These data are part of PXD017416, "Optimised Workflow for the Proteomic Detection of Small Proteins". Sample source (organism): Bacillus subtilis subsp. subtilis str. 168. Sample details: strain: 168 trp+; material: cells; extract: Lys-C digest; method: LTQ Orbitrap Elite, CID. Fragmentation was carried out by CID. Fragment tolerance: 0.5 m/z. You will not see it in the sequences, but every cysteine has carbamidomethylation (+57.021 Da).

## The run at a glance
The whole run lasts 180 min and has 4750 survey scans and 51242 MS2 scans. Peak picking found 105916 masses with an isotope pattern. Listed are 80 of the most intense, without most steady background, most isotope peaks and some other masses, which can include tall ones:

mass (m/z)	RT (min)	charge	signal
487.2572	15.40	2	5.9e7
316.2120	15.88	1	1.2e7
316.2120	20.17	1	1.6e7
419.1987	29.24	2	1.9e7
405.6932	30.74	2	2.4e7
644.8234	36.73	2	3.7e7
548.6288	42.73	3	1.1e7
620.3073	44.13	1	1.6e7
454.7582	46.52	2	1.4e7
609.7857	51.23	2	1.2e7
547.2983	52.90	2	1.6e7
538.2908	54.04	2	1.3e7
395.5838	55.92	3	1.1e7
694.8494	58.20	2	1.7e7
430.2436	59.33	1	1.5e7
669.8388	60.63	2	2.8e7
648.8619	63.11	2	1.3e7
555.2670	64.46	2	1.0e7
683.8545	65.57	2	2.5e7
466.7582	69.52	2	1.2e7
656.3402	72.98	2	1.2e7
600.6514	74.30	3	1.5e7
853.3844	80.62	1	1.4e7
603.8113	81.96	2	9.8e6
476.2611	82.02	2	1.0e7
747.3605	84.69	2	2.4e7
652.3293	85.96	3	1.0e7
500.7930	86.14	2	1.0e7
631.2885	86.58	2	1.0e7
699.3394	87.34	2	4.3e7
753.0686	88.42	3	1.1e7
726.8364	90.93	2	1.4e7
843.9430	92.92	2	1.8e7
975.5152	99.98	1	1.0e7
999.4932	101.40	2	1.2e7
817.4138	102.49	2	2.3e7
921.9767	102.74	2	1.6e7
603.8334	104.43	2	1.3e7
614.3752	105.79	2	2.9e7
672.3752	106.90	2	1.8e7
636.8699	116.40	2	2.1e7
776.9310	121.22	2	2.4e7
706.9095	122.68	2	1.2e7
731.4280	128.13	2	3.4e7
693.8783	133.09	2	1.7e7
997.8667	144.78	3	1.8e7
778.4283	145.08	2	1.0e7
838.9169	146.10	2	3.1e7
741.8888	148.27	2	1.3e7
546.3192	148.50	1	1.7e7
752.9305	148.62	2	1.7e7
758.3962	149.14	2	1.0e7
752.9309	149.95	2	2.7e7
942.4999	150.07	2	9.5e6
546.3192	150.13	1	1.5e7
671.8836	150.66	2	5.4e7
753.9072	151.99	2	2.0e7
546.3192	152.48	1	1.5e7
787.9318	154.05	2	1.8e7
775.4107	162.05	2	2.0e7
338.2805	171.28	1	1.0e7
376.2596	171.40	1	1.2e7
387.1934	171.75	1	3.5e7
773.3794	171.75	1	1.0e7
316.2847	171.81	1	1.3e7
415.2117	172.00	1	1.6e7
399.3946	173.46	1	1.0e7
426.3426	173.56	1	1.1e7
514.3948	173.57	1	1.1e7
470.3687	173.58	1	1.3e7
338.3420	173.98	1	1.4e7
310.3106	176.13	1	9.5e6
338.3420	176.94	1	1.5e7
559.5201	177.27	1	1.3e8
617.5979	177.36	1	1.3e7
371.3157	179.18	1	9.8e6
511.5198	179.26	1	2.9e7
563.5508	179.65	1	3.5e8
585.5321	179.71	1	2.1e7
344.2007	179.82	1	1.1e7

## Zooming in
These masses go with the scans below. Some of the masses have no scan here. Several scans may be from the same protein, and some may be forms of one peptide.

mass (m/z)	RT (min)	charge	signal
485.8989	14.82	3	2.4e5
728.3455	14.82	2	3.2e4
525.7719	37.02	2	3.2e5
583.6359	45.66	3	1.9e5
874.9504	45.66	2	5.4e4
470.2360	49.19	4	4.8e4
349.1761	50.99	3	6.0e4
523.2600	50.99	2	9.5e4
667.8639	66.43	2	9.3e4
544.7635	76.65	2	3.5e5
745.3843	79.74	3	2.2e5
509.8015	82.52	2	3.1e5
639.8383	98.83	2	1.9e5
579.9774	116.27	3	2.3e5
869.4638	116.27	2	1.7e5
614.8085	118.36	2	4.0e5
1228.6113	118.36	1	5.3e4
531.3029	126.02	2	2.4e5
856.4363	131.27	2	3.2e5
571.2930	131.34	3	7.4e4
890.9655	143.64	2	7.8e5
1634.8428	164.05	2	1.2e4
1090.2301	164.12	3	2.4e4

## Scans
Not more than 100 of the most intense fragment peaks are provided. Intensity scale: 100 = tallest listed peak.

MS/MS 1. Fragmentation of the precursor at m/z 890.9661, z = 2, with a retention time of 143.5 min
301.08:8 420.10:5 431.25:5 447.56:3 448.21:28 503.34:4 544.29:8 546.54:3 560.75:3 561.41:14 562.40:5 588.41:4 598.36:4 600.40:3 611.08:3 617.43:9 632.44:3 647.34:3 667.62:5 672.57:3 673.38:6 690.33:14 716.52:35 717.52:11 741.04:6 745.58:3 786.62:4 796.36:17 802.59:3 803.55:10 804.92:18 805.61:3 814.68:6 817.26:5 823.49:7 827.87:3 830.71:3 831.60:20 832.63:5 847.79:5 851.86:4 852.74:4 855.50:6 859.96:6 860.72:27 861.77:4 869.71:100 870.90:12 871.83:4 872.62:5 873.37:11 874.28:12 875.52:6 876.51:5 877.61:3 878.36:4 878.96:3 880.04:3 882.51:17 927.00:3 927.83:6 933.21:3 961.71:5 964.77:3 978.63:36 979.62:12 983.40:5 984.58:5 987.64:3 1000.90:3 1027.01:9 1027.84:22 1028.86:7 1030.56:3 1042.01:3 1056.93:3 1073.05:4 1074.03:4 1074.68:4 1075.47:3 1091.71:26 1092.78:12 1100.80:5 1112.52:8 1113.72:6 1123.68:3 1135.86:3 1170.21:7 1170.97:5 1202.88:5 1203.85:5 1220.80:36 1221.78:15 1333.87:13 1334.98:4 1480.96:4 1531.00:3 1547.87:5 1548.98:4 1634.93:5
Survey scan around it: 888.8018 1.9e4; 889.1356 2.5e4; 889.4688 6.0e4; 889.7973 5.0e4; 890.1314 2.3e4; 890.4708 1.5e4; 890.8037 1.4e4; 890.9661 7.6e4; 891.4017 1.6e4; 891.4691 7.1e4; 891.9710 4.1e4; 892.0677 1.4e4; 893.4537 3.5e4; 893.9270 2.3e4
What each peak is:
ion	m/z
y4	503.34
y5	617.43
y6	716.52
y7	831.60
y8	978.63
y9	1091.71
y10	1220.80
y11	1333.87
y12	1480.96
y12 2+	741.04
y13 2+	804.92
b2	301.08
b3	448.21
b4	561.41
b5	690.33
b6	803.55
b12	1547.87
b13	1634.93
y5-NH3	600.40
y9-NH3	1074.68
b3-NH3	431.25
b4-NH3	544.29
b5-NH3	673.38
b4 13C	562.40
y6 13C	717.52
y7 13C	832.63
y8 13C	979.62
y9 13C	1092.78
y10 13C	1221.78
y11 13C	1334.98
b12 13C	1548.98
Putative peptide: (+43.01)-EQFIEIFDVNRLSK [0.90]
Protein: Glutamate--tRNA ligase (gltX, P22250)

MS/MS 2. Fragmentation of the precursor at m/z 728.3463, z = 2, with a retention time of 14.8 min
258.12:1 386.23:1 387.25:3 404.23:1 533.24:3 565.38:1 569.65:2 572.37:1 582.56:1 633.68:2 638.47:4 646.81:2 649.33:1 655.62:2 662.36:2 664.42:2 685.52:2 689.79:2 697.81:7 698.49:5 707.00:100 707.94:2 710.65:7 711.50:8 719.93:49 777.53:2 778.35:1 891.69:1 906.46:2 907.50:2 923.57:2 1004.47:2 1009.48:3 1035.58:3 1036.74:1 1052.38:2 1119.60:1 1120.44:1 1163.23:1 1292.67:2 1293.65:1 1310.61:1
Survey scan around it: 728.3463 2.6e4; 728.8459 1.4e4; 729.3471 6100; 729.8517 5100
What each peak is:
ion	m/z
y4	533.24
y5	662.36
y8	1004.47
b7-NH3	906.46
b8-NH3	1035.58
b8-NH3 13C	1036.74
Putative peptide: (+43.01)-HRDLTQEEQEK [0.85]
Protein: Glutamate--tRNA ligase (gltX, P22250)

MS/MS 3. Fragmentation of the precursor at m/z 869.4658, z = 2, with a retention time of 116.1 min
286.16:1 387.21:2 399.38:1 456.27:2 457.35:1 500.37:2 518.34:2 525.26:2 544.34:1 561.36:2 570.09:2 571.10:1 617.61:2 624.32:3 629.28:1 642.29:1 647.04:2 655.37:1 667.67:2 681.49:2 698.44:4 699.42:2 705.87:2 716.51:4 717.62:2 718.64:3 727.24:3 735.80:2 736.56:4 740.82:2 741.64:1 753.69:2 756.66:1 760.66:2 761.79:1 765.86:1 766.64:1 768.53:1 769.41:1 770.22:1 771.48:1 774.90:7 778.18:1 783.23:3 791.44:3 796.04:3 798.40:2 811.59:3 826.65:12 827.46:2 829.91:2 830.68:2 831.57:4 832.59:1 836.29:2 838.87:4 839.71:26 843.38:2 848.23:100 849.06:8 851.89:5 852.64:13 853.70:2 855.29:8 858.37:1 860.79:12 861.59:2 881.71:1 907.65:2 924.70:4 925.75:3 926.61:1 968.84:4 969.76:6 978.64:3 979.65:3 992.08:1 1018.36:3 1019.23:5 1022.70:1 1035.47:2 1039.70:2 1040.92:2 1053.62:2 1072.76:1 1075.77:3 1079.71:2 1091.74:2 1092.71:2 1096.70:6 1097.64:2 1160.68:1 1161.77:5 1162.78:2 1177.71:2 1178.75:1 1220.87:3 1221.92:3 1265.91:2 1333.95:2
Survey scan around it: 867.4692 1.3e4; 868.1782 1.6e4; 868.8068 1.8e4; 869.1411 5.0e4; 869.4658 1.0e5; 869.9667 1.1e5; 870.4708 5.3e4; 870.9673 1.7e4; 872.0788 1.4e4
Compared with scan 1, the neutral mass is about 43.00 Da lighter. Shared peaks include that scan's y5, y6, y7, y8, y10 and y11.
What each peak is:
ion	m/z
y5	617.61
y6	716.51
y7	831.57
y8	978.64
y10	1220.87
y11	1333.95
y11 2+	667.67
y6-H2O	698.44
precursor-H2O 2+	860.79
y6-H2O 13C	699.42
y6 13C	717.62
y7 13C	832.59
y10 13C	1221.92
Putative peptide: EQFIEIFDVNRLSK [0.90]
Protein: Glutamate--tRNA ligase (gltX, P22250)

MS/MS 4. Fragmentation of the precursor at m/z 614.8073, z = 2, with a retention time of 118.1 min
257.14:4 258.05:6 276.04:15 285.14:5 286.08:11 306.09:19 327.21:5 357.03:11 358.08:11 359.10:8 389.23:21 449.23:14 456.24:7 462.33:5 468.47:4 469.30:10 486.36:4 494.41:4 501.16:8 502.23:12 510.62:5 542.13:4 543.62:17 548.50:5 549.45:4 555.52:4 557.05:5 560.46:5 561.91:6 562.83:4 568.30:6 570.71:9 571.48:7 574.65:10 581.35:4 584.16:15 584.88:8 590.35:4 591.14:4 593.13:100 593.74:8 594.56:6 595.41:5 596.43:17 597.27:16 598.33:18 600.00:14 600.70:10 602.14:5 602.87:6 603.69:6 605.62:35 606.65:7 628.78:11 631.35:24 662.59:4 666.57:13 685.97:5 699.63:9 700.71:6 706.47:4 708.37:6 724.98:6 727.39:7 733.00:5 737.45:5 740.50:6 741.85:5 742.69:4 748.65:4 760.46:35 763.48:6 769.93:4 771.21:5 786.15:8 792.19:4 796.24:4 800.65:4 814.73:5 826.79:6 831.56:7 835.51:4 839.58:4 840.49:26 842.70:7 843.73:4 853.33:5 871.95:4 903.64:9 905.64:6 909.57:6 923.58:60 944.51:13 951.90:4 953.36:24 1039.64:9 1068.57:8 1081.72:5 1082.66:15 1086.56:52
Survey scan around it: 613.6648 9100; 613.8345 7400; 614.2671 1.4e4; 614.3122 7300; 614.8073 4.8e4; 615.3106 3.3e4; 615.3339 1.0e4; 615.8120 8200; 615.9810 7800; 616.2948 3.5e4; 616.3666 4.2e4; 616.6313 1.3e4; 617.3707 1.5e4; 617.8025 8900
What each peak is:
ion	m/z
y2	276.04
y3	389.23
y4	502.23
y5	631.35
y6	760.46
y7	923.58
y8	1086.56
b2	306.09
b3	469.30
b4	598.33
b5	727.39
b6	840.49
b7	953.36
b8	1082.66
y8-H2O	1068.57
precursor-H2O 2+	605.62
Putative peptide: (+43.01)-VYYEELLEK [0.85]
Protein: Glutamate--tRNA ligase (gltX, P22250)

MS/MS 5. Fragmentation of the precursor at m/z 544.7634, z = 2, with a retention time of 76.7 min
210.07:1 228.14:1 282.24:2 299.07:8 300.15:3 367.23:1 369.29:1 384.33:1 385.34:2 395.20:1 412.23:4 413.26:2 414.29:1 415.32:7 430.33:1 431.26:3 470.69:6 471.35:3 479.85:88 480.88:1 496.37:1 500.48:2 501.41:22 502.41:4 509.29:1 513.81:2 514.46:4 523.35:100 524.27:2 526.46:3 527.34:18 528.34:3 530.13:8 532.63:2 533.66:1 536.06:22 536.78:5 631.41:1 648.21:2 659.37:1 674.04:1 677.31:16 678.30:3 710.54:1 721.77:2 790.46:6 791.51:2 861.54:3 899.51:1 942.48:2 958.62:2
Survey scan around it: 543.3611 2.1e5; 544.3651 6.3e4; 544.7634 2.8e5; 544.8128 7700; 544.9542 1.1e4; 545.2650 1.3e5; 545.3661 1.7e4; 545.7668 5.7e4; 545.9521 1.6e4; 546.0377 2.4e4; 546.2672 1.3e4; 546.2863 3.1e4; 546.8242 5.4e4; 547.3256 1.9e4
What each peak is:
ion	m/z
y3	415.32
y4	530.13
y5	677.31
y6	790.46
y7	861.54
y7 2+	431.26
y8 2+	479.85
b3	299.07
b4	412.23
b8	942.48
precursor-H2O 2+	536.06
y5 13C	678.30
y6 13C	791.51
Putative peptide: (+43.01)-SPALFDMHK [0.85]
Protein: Glutamate--tRNA ligase (gltX, P22250)

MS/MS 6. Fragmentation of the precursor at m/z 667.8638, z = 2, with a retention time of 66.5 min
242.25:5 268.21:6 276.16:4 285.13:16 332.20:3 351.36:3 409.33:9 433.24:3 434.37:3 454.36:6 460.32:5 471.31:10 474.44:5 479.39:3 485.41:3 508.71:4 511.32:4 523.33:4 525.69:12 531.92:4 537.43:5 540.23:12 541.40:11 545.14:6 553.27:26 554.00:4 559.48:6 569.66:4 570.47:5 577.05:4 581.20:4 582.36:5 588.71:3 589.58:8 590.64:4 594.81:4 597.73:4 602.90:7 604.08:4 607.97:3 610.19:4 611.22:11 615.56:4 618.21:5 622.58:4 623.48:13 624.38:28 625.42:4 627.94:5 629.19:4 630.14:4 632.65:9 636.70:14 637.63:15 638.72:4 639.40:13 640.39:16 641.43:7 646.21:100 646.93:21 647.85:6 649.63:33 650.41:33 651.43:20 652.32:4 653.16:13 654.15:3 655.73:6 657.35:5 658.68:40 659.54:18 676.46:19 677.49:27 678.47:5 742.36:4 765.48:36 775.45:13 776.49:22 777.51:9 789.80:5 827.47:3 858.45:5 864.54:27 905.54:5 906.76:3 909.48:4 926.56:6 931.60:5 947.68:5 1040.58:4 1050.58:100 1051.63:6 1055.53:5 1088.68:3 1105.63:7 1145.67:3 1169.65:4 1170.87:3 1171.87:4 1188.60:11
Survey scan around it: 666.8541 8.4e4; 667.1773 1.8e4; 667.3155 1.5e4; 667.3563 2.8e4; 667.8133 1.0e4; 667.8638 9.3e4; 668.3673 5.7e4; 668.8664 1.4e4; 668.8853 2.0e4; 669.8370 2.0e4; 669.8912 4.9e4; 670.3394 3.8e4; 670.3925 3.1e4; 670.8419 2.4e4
What each peak is:
ion	m/z
y3	409.33
y4	537.43
y5	651.43
y6	765.48
y7	864.54
y8	1050.58
b2	285.13
b3	471.31
b4	570.47
b7	926.56
b9	1188.60
b2-NH3	268.21
b3-NH3	454.36
b4-NH3	553.27
b7-NH3	909.48
precursor-H2O 2+	658.68
y5 13C	652.32
y8 13C	1051.63
Putative peptide: LK(+43.01)WVNNQYVK [0.55] / (+43.01)-LKWVNNQYVK [0.30]
The fragments leave the site open.
Protein: Glutamate--tRNA ligase (gltX, P22250)

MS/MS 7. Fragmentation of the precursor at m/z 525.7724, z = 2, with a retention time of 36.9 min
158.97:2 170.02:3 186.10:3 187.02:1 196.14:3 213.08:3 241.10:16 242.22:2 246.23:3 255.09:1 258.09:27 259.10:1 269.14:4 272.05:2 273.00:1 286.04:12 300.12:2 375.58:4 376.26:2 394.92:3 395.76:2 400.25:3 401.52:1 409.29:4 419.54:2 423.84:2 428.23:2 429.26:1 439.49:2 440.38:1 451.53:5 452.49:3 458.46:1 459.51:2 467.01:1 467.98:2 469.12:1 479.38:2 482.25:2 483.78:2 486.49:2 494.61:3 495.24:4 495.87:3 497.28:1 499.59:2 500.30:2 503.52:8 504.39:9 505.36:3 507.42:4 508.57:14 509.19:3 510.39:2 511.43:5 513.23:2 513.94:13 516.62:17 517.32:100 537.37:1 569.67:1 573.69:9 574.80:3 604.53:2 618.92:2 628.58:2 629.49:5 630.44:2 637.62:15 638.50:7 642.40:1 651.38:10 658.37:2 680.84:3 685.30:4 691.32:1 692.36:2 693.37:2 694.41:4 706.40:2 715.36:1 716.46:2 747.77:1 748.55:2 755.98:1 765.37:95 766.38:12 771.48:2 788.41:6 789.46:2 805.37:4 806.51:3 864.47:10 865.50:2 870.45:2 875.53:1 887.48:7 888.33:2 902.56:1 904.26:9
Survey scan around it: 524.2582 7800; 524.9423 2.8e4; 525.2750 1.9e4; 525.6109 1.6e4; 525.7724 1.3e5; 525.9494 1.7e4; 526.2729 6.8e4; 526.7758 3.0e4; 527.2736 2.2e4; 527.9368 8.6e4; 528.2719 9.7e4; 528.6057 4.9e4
What each peak is:
ion	m/z
y2	246.23
y3	409.29
y5	651.38
y6	765.37
y7	864.47
b2	286.04
b3	400.25
b6	805.37
b7	904.26
b6-NH3	788.41
b7-NH3	887.48
a2	258.09
precursor-H2O 2+	516.62
y6 13C	766.38
b6-NH3 13C	789.46
y7 13C	865.50
b7-NH3 13C	888.33
Putative peptide: WVNNQYVK [0.99]
Protein: Glutamate--tRNA ligase (gltX, P22250)

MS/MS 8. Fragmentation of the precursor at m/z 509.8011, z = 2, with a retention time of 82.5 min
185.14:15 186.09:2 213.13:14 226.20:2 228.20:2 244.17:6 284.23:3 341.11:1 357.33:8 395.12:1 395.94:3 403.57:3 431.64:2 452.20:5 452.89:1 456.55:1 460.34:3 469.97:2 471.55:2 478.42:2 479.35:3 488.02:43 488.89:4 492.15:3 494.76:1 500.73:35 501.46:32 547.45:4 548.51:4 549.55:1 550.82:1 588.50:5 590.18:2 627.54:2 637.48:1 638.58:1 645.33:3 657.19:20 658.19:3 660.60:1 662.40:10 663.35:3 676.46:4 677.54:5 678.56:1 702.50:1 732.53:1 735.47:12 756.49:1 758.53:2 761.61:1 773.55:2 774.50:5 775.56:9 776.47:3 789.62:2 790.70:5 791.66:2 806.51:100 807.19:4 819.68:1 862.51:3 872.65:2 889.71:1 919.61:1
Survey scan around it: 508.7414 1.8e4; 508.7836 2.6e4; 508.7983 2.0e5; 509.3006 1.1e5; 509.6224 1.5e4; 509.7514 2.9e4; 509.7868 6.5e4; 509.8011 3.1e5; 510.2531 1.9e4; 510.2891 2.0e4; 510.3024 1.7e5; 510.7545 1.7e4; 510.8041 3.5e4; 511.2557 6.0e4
What each peak is:
ion	m/z
y5	588.50
y6	735.47
y7	806.51
y8 2+	460.34
b2	213.13
b3	284.23
b7	773.55
y2-H2O	228.20
a2	185.14
precursor-H2O 2+	500.73
Putative peptide: VIAFNDIVK [0.99]
Protein: Glutamate--tRNA ligase (gltX, P22250)

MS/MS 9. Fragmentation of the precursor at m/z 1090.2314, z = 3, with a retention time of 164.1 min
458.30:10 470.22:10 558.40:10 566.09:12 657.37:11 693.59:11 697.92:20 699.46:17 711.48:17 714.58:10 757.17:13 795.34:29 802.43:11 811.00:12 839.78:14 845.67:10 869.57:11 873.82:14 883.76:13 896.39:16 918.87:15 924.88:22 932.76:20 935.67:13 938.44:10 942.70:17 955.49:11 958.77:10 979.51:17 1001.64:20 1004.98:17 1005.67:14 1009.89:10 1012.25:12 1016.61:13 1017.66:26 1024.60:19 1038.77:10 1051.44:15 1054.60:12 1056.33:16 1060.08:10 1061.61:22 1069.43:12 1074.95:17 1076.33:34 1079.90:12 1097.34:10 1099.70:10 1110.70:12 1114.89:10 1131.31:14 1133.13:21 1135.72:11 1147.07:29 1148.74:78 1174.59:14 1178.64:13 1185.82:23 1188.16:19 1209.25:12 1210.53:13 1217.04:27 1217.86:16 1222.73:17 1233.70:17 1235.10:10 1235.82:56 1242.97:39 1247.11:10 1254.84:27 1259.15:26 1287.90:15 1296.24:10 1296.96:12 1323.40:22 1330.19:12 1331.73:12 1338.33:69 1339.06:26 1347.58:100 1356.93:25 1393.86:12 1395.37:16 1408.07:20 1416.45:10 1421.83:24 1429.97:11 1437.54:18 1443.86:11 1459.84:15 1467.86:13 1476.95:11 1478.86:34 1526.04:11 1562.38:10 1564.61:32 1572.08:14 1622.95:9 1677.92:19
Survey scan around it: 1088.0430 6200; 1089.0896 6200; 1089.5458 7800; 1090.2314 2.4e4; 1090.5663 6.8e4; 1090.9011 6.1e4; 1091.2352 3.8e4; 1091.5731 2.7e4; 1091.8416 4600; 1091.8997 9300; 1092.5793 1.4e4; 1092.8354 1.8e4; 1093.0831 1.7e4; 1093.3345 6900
What each peak is:
ion	m/z
y10	1148.74
y11	1235.82
y12	1421.83
y13	1478.86
y17 2+	938.44
y24 2+	1347.58
b7	802.43
b15	1677.92
b15 2+	839.78
b16 2+	896.39
b17 2+	924.88
b18 2+	1017.66
y24-H2O 2+	1338.33
b5-H2O	558.40
Putative peptide: ELGYLPEALFNFIGLLGWSPVGEEELFTK [0.90]
Protein: Glutamate--tRNA ligase (gltX, P22250)

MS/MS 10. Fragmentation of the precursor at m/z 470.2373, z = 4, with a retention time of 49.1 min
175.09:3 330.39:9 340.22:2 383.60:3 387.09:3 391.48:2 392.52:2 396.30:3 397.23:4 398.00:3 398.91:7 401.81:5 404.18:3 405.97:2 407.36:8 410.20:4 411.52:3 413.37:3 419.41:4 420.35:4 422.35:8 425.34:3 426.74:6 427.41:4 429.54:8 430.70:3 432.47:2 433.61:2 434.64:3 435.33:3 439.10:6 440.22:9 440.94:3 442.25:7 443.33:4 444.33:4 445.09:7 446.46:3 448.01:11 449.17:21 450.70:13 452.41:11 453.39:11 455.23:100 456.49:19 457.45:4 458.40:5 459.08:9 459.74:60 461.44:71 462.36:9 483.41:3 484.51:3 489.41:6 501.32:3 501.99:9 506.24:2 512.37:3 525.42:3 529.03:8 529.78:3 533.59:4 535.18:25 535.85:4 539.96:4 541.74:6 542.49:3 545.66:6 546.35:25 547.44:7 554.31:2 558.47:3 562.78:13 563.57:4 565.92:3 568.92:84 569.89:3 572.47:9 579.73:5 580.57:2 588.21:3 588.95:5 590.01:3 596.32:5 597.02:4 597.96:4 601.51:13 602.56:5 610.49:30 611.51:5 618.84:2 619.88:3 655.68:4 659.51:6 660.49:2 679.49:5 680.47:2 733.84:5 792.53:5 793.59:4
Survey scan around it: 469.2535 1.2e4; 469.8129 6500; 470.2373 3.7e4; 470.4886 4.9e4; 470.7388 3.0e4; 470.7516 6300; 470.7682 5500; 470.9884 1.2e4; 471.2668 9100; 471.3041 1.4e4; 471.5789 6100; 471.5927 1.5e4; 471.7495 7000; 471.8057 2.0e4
What each peak is:
ion	m/z
y4	459.08
y5	546.35
y6	659.51
y6 2+	330.39
y14 3+	535.18
y15 3+	568.92
b1	175.09
b10 2+	610.49
b10 3+	407.36
b10-H2O 2+	601.51
y8 2+ or y12 3+	456.49
y5 13C	547.44
y6 13C	660.49
Putative peptide: (+43.01)-MTHVLRGEDHISNTPK [0.80]
Protein: Glutamate--tRNA ligase (gltX, P22250), if the peptide is right

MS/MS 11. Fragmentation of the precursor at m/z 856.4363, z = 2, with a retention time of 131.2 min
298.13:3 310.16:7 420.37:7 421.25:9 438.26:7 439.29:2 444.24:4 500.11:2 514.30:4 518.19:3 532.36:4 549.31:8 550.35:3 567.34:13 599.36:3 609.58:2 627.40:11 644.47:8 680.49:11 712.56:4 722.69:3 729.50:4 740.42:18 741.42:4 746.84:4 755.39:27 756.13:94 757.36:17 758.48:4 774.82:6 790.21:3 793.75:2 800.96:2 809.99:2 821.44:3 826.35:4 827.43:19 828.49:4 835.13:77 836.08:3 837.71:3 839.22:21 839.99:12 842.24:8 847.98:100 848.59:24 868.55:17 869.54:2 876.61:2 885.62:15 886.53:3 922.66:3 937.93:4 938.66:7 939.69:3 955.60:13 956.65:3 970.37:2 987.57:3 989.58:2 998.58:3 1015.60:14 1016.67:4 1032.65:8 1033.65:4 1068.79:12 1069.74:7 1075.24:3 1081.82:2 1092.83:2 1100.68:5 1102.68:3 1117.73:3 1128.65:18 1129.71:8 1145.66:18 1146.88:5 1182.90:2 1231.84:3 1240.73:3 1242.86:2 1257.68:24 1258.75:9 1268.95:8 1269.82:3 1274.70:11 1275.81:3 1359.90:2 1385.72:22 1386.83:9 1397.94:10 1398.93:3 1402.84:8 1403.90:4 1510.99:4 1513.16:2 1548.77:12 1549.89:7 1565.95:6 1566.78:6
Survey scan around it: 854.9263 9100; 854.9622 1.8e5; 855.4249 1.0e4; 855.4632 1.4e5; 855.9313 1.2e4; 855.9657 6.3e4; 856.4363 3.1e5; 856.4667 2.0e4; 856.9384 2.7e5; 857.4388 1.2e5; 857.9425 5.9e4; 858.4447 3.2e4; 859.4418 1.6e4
What each peak is:
ion	m/z
y2	310.16
y3	438.26
y4	567.34
y5	680.49
y6	827.43
y7	955.60
y8	1068.79
y10	1268.95
y11	1397.94
b3	444.24
b5	644.47
b7	885.62
b8	1032.65
b9	1145.66
b10	1274.70
b11	1402.84
b12	1565.95
y3-H2O	420.37
y3-NH3	421.25
y4-H2O	549.31
b2-NH3	298.13
b4-NH3	514.30
b5-NH3	627.40
b6-NH3	740.42
b7-NH3	868.55
b8-NH3	1015.60
b9-NH3	1128.65
b10-NH3	1257.68
b11-NH3	1385.72
b12-NH3	1548.77
a6	729.50
y3 13C	439.29
b6-NH3 13C	741.42
y6 13C	828.49
b7-NH3 13C	869.54
b7 13C	886.53
y7 13C	956.65
b8-NH3 13C	1016.67
b8 13C	1033.65
y8 13C	1069.74
b9-NH3 13C	1129.71
b10-NH3 13C	1258.75
y10 13C	1269.82
b10 13C	1275.81
b11-NH3 13C	1386.83
y11 13C	1398.93
b11 13C	1403.90
b12-NH3 13C	1549.89
b12 13C	1566.78
Putative peptide: (+43.01)-RDESIIQFIEQYK [0.85]
Protein: Glutamate--tRNA ligase (gltX, P22250)

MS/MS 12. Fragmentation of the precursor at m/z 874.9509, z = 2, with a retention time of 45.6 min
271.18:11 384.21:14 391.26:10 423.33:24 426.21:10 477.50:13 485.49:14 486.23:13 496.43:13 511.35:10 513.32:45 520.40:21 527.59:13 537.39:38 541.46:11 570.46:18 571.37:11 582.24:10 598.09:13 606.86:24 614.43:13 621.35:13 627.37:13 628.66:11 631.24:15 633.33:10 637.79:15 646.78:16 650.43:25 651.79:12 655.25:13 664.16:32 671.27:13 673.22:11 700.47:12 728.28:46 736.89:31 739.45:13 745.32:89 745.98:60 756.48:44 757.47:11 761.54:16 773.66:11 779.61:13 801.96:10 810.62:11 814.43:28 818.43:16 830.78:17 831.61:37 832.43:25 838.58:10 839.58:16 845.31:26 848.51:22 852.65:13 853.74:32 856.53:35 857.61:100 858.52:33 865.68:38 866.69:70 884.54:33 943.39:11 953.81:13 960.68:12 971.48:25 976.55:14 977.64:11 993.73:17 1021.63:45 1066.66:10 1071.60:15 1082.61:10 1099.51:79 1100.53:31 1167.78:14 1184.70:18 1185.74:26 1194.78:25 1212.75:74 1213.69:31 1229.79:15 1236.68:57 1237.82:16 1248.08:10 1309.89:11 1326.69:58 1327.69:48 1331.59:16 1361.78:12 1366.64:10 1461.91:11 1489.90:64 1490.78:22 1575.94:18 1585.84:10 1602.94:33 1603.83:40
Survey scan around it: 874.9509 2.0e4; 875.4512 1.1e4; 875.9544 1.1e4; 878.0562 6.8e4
What each peak is:
ion	m/z
y3	423.33
y4	537.39
y5	650.43
y7	865.68
y8	993.73
y11	1236.68
b2	271.18
b3	384.21
b4	513.32
b5	570.46
b6	627.37
b7	756.48
b8	884.54
b9	971.48
b10	1099.51
b11	1212.75
b12	1326.69
b12 2+	664.16
b13	1489.90
b14	1602.94
y4-NH3	520.40
y6-NH3	761.54
b4-NH3	496.43
b7-NH3	739.45
b10-NH3	1082.61
b11-H2O	1194.78
b14-NH3	1585.84
a4	485.49
y13-NH3 or a13	1461.91
b7 13C	757.47
b10 13C	1100.53
b11 13C	1213.69
y11 13C	1237.82
b12 13C	1327.69
b13 13C	1490.78
b14 13C	1603.83
Putative peptide: RNIEGGEQSQLNYLK [0.99]
Protein: Glutamate--tRNA ligase (gltX, P22250)

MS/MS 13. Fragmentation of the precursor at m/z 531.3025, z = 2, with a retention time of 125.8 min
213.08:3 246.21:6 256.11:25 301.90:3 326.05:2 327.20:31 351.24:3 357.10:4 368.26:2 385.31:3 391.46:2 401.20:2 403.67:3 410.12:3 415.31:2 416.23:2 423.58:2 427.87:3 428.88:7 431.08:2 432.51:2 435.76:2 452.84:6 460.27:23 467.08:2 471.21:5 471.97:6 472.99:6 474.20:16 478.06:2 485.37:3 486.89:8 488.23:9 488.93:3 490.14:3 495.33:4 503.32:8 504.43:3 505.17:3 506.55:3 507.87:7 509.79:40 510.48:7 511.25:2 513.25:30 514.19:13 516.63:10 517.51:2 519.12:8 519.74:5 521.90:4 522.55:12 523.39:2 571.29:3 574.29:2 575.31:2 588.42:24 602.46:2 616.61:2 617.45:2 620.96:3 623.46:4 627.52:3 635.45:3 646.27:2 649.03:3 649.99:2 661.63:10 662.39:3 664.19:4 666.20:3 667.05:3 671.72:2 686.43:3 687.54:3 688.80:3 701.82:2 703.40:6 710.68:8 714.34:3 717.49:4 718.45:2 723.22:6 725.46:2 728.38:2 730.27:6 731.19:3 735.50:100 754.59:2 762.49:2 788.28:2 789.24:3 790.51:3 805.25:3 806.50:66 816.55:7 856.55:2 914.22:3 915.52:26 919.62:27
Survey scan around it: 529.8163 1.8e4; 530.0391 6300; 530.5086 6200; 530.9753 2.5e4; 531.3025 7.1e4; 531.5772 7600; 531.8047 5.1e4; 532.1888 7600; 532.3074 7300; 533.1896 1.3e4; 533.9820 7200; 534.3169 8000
Compared with scan 8, the neutral mass is about 43.00 Da heavier. Recurring here: scan 8's y6, y7 and y8 2+. Moved by the same mass: that scan's b2 to 256.11, b3 to 327.20, b7 to 816.55.
What each peak is:
ion	m/z
y2	246.21
y6	735.50
y7	806.50
y8	919.62
y8 2+	460.27
b2	256.11
b3	327.20
b6	703.40
b7	816.55
b8	915.52
y6-H2O	717.49
b6-NH3	686.43
y4 or b4	474.20
y5 or b5	588.42
precursor-H2O 2+	522.55
Putative peptide: (+43.01)-VIAFNDIVK [0.85]
Protein: Glutamate--tRNA ligase (gltX, P22250)

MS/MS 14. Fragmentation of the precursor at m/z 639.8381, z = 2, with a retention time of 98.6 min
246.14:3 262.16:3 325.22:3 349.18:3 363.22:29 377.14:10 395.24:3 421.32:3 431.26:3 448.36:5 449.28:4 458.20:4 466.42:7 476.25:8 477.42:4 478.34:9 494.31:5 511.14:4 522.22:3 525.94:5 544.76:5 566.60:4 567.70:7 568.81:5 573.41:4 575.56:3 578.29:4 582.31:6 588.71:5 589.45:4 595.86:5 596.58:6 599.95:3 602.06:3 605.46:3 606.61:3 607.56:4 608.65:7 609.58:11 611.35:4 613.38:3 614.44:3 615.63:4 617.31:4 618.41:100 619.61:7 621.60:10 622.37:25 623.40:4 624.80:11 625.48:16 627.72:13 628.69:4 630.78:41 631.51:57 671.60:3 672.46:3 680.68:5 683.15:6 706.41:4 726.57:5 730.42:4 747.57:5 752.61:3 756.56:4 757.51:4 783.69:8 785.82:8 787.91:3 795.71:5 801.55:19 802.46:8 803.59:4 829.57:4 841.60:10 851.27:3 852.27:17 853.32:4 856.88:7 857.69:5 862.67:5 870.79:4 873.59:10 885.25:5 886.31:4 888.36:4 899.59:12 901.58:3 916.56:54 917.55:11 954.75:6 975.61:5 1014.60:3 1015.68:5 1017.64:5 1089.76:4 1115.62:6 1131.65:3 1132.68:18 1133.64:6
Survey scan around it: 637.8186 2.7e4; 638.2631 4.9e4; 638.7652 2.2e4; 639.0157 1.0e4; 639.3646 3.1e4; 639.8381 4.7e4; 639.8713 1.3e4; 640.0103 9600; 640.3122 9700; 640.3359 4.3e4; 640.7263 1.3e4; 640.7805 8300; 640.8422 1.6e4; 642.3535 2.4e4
What each peak is:
ion	m/z
y2	262.16
y3	363.22
y4	478.34
y6	706.41
y8	975.61
b4	573.41
b5	672.46
b6	801.55
b7	916.56
b8	1017.64
b9	1132.68
b7-NH3	899.59
b9-NH3	1115.62
precursor-H2O 2+	630.78
b6 13C	802.46
b7 13C	917.55
b9 13C	1133.64
Putative peptide: (+43.01)-FIIRVEDTDK [0.85]
Protein: Glutamate--tRNA ligase (gltX, P22250)

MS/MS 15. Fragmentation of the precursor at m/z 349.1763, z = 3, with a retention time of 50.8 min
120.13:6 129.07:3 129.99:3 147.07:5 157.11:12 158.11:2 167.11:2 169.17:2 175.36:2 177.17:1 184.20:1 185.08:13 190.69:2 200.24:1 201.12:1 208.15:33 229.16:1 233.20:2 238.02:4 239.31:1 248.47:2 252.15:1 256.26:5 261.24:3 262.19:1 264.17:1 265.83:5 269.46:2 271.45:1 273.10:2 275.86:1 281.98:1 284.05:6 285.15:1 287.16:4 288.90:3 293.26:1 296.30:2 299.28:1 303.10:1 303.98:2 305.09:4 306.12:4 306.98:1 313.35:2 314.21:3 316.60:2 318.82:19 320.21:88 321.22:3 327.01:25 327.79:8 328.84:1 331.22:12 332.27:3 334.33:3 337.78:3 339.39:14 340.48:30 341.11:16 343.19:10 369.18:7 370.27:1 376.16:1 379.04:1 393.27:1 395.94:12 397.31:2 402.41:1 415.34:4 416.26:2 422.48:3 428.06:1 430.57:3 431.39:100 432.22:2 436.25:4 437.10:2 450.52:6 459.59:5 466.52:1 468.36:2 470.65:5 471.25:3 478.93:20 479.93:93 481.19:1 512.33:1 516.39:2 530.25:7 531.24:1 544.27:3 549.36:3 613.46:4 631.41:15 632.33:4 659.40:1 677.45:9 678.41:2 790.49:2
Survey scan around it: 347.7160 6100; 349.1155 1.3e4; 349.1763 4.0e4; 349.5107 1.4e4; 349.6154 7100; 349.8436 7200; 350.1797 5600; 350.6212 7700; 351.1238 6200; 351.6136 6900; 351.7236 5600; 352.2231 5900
Compared with scan 5, this peptide measures about 43.01 Da lighter. Recurring here: scan 5's y3, y4, y7 2+ and y8 2+. Shifted by that mass: that scan's b3 to 256.26, b4 to 369.18.
What each peak is:
ion	m/z
y1	147.07
y3	415.34
y3 2+	208.15
y4	530.25
y5 2+	339.39
y6 2+	395.94
y7 2+	431.39
y8 2+	479.93
y8 3+	320.21
b2	185.08
b3	256.26
b4	369.18
b6	631.41
b2-H2O	167.11
a2	157.11
precursor-H2O 3+	343.19
immonium F	120.13
b4 13C	370.27
y4 13C	531.24
b6 13C	632.33
Putative peptide: SPALFDMHK [0.99]
Protein: Glutamate--tRNA ligase (gltX, P22250)

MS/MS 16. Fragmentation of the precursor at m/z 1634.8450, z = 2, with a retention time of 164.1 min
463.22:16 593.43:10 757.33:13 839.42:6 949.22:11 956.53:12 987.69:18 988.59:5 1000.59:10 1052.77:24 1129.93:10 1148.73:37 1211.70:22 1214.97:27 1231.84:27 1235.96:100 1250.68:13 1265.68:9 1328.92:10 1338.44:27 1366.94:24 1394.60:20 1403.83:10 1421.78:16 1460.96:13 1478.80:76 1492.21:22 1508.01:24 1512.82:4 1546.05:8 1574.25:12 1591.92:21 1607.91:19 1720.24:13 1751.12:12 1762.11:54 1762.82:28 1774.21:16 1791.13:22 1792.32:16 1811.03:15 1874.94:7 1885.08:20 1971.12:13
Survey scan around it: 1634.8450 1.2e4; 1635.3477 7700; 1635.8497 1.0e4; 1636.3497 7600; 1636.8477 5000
The same neutral mass as scan 9, in a different charge state and at about the same time. Recurring here: scan 9's y10, y11, y12 and y13.
What each peak is:
ion	m/z
y10	1148.73
y11	1235.96
y12	1421.78
y13	1478.80
y14	1591.92
y16	1762.11
y17	1874.94
b4	463.22
b12	1394.60
b13	1508.01
b16	1791.13
y13-H2O	1460.96
y24-H2O 2+	1338.44
b16-NH3	1774.21
a12	1366.94
y12-H2O or y25 2+	1403.83
b16 13C	1792.32
Putative peptide: ELGYLPEALFNFIGLLGWSPVGEEELFTK [0.90]
Protein: Glutamate--tRNA ligase (gltX, P22250)

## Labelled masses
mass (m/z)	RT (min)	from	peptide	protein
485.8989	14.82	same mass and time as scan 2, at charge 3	(+43.01)-HRDLTQEEQEK	gltX
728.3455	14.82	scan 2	(+43.01)-HRDLTQEEQEK	gltX
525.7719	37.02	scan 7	WVNNQYVK	gltX
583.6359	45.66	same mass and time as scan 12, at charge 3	RNIEGGEQSQLNYLK	gltX
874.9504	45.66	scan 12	RNIEGGEQSQLNYLK	gltX
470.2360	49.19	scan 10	(+43.01)-MTHVLRGEDHISNTPK (uncertain)	gltX, if the peptide is right
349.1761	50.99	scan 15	SPALFDMHK	gltX
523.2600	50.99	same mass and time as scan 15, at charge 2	SPALFDMHK	gltX
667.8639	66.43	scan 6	LK(+43.01)WVNNQYVK (site uncertain)	gltX
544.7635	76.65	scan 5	(+43.01)-SPALFDMHK	gltX
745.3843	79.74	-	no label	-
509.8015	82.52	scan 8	VIAFNDIVK	gltX
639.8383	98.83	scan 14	(+43.01)-FIIRVEDTDK	gltX
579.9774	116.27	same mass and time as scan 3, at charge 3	EQFIEIFDVNRLSK	gltX
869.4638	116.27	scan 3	EQFIEIFDVNRLSK	gltX
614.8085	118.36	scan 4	(+43.01)-VYYEELLEK	gltX
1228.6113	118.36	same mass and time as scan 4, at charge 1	(+43.01)-VYYEELLEK	gltX
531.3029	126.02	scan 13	(+43.01)-VIAFNDIVK	gltX
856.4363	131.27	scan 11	(+43.01)-RDESIIQFIEQYK	gltX
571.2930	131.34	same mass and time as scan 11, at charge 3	(+43.01)-RDESIIQFIEQYK	gltX
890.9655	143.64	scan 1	(+43.01)-EQFIEIFDVNRLSK	gltX
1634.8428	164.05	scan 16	ELGYLPEALFNFIGLLGWSPVGEEELFTK	gltX
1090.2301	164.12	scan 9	ELGYLPEALFNFIGLLGWSPVGEEELFTK	gltX

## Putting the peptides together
- Scans 1, 2, 3, 4, 5, 6, 7, 8, 9, 11, 12, 13, 14, 15 and 16: 11 peptides of Glutamate--tRNA ligase (gltX, P22250). These scans cover residues 39-48, 50-64, 94-102, 135-145, 164-172 and 256-330 of its 483 residues. Scan 10 may belong here too.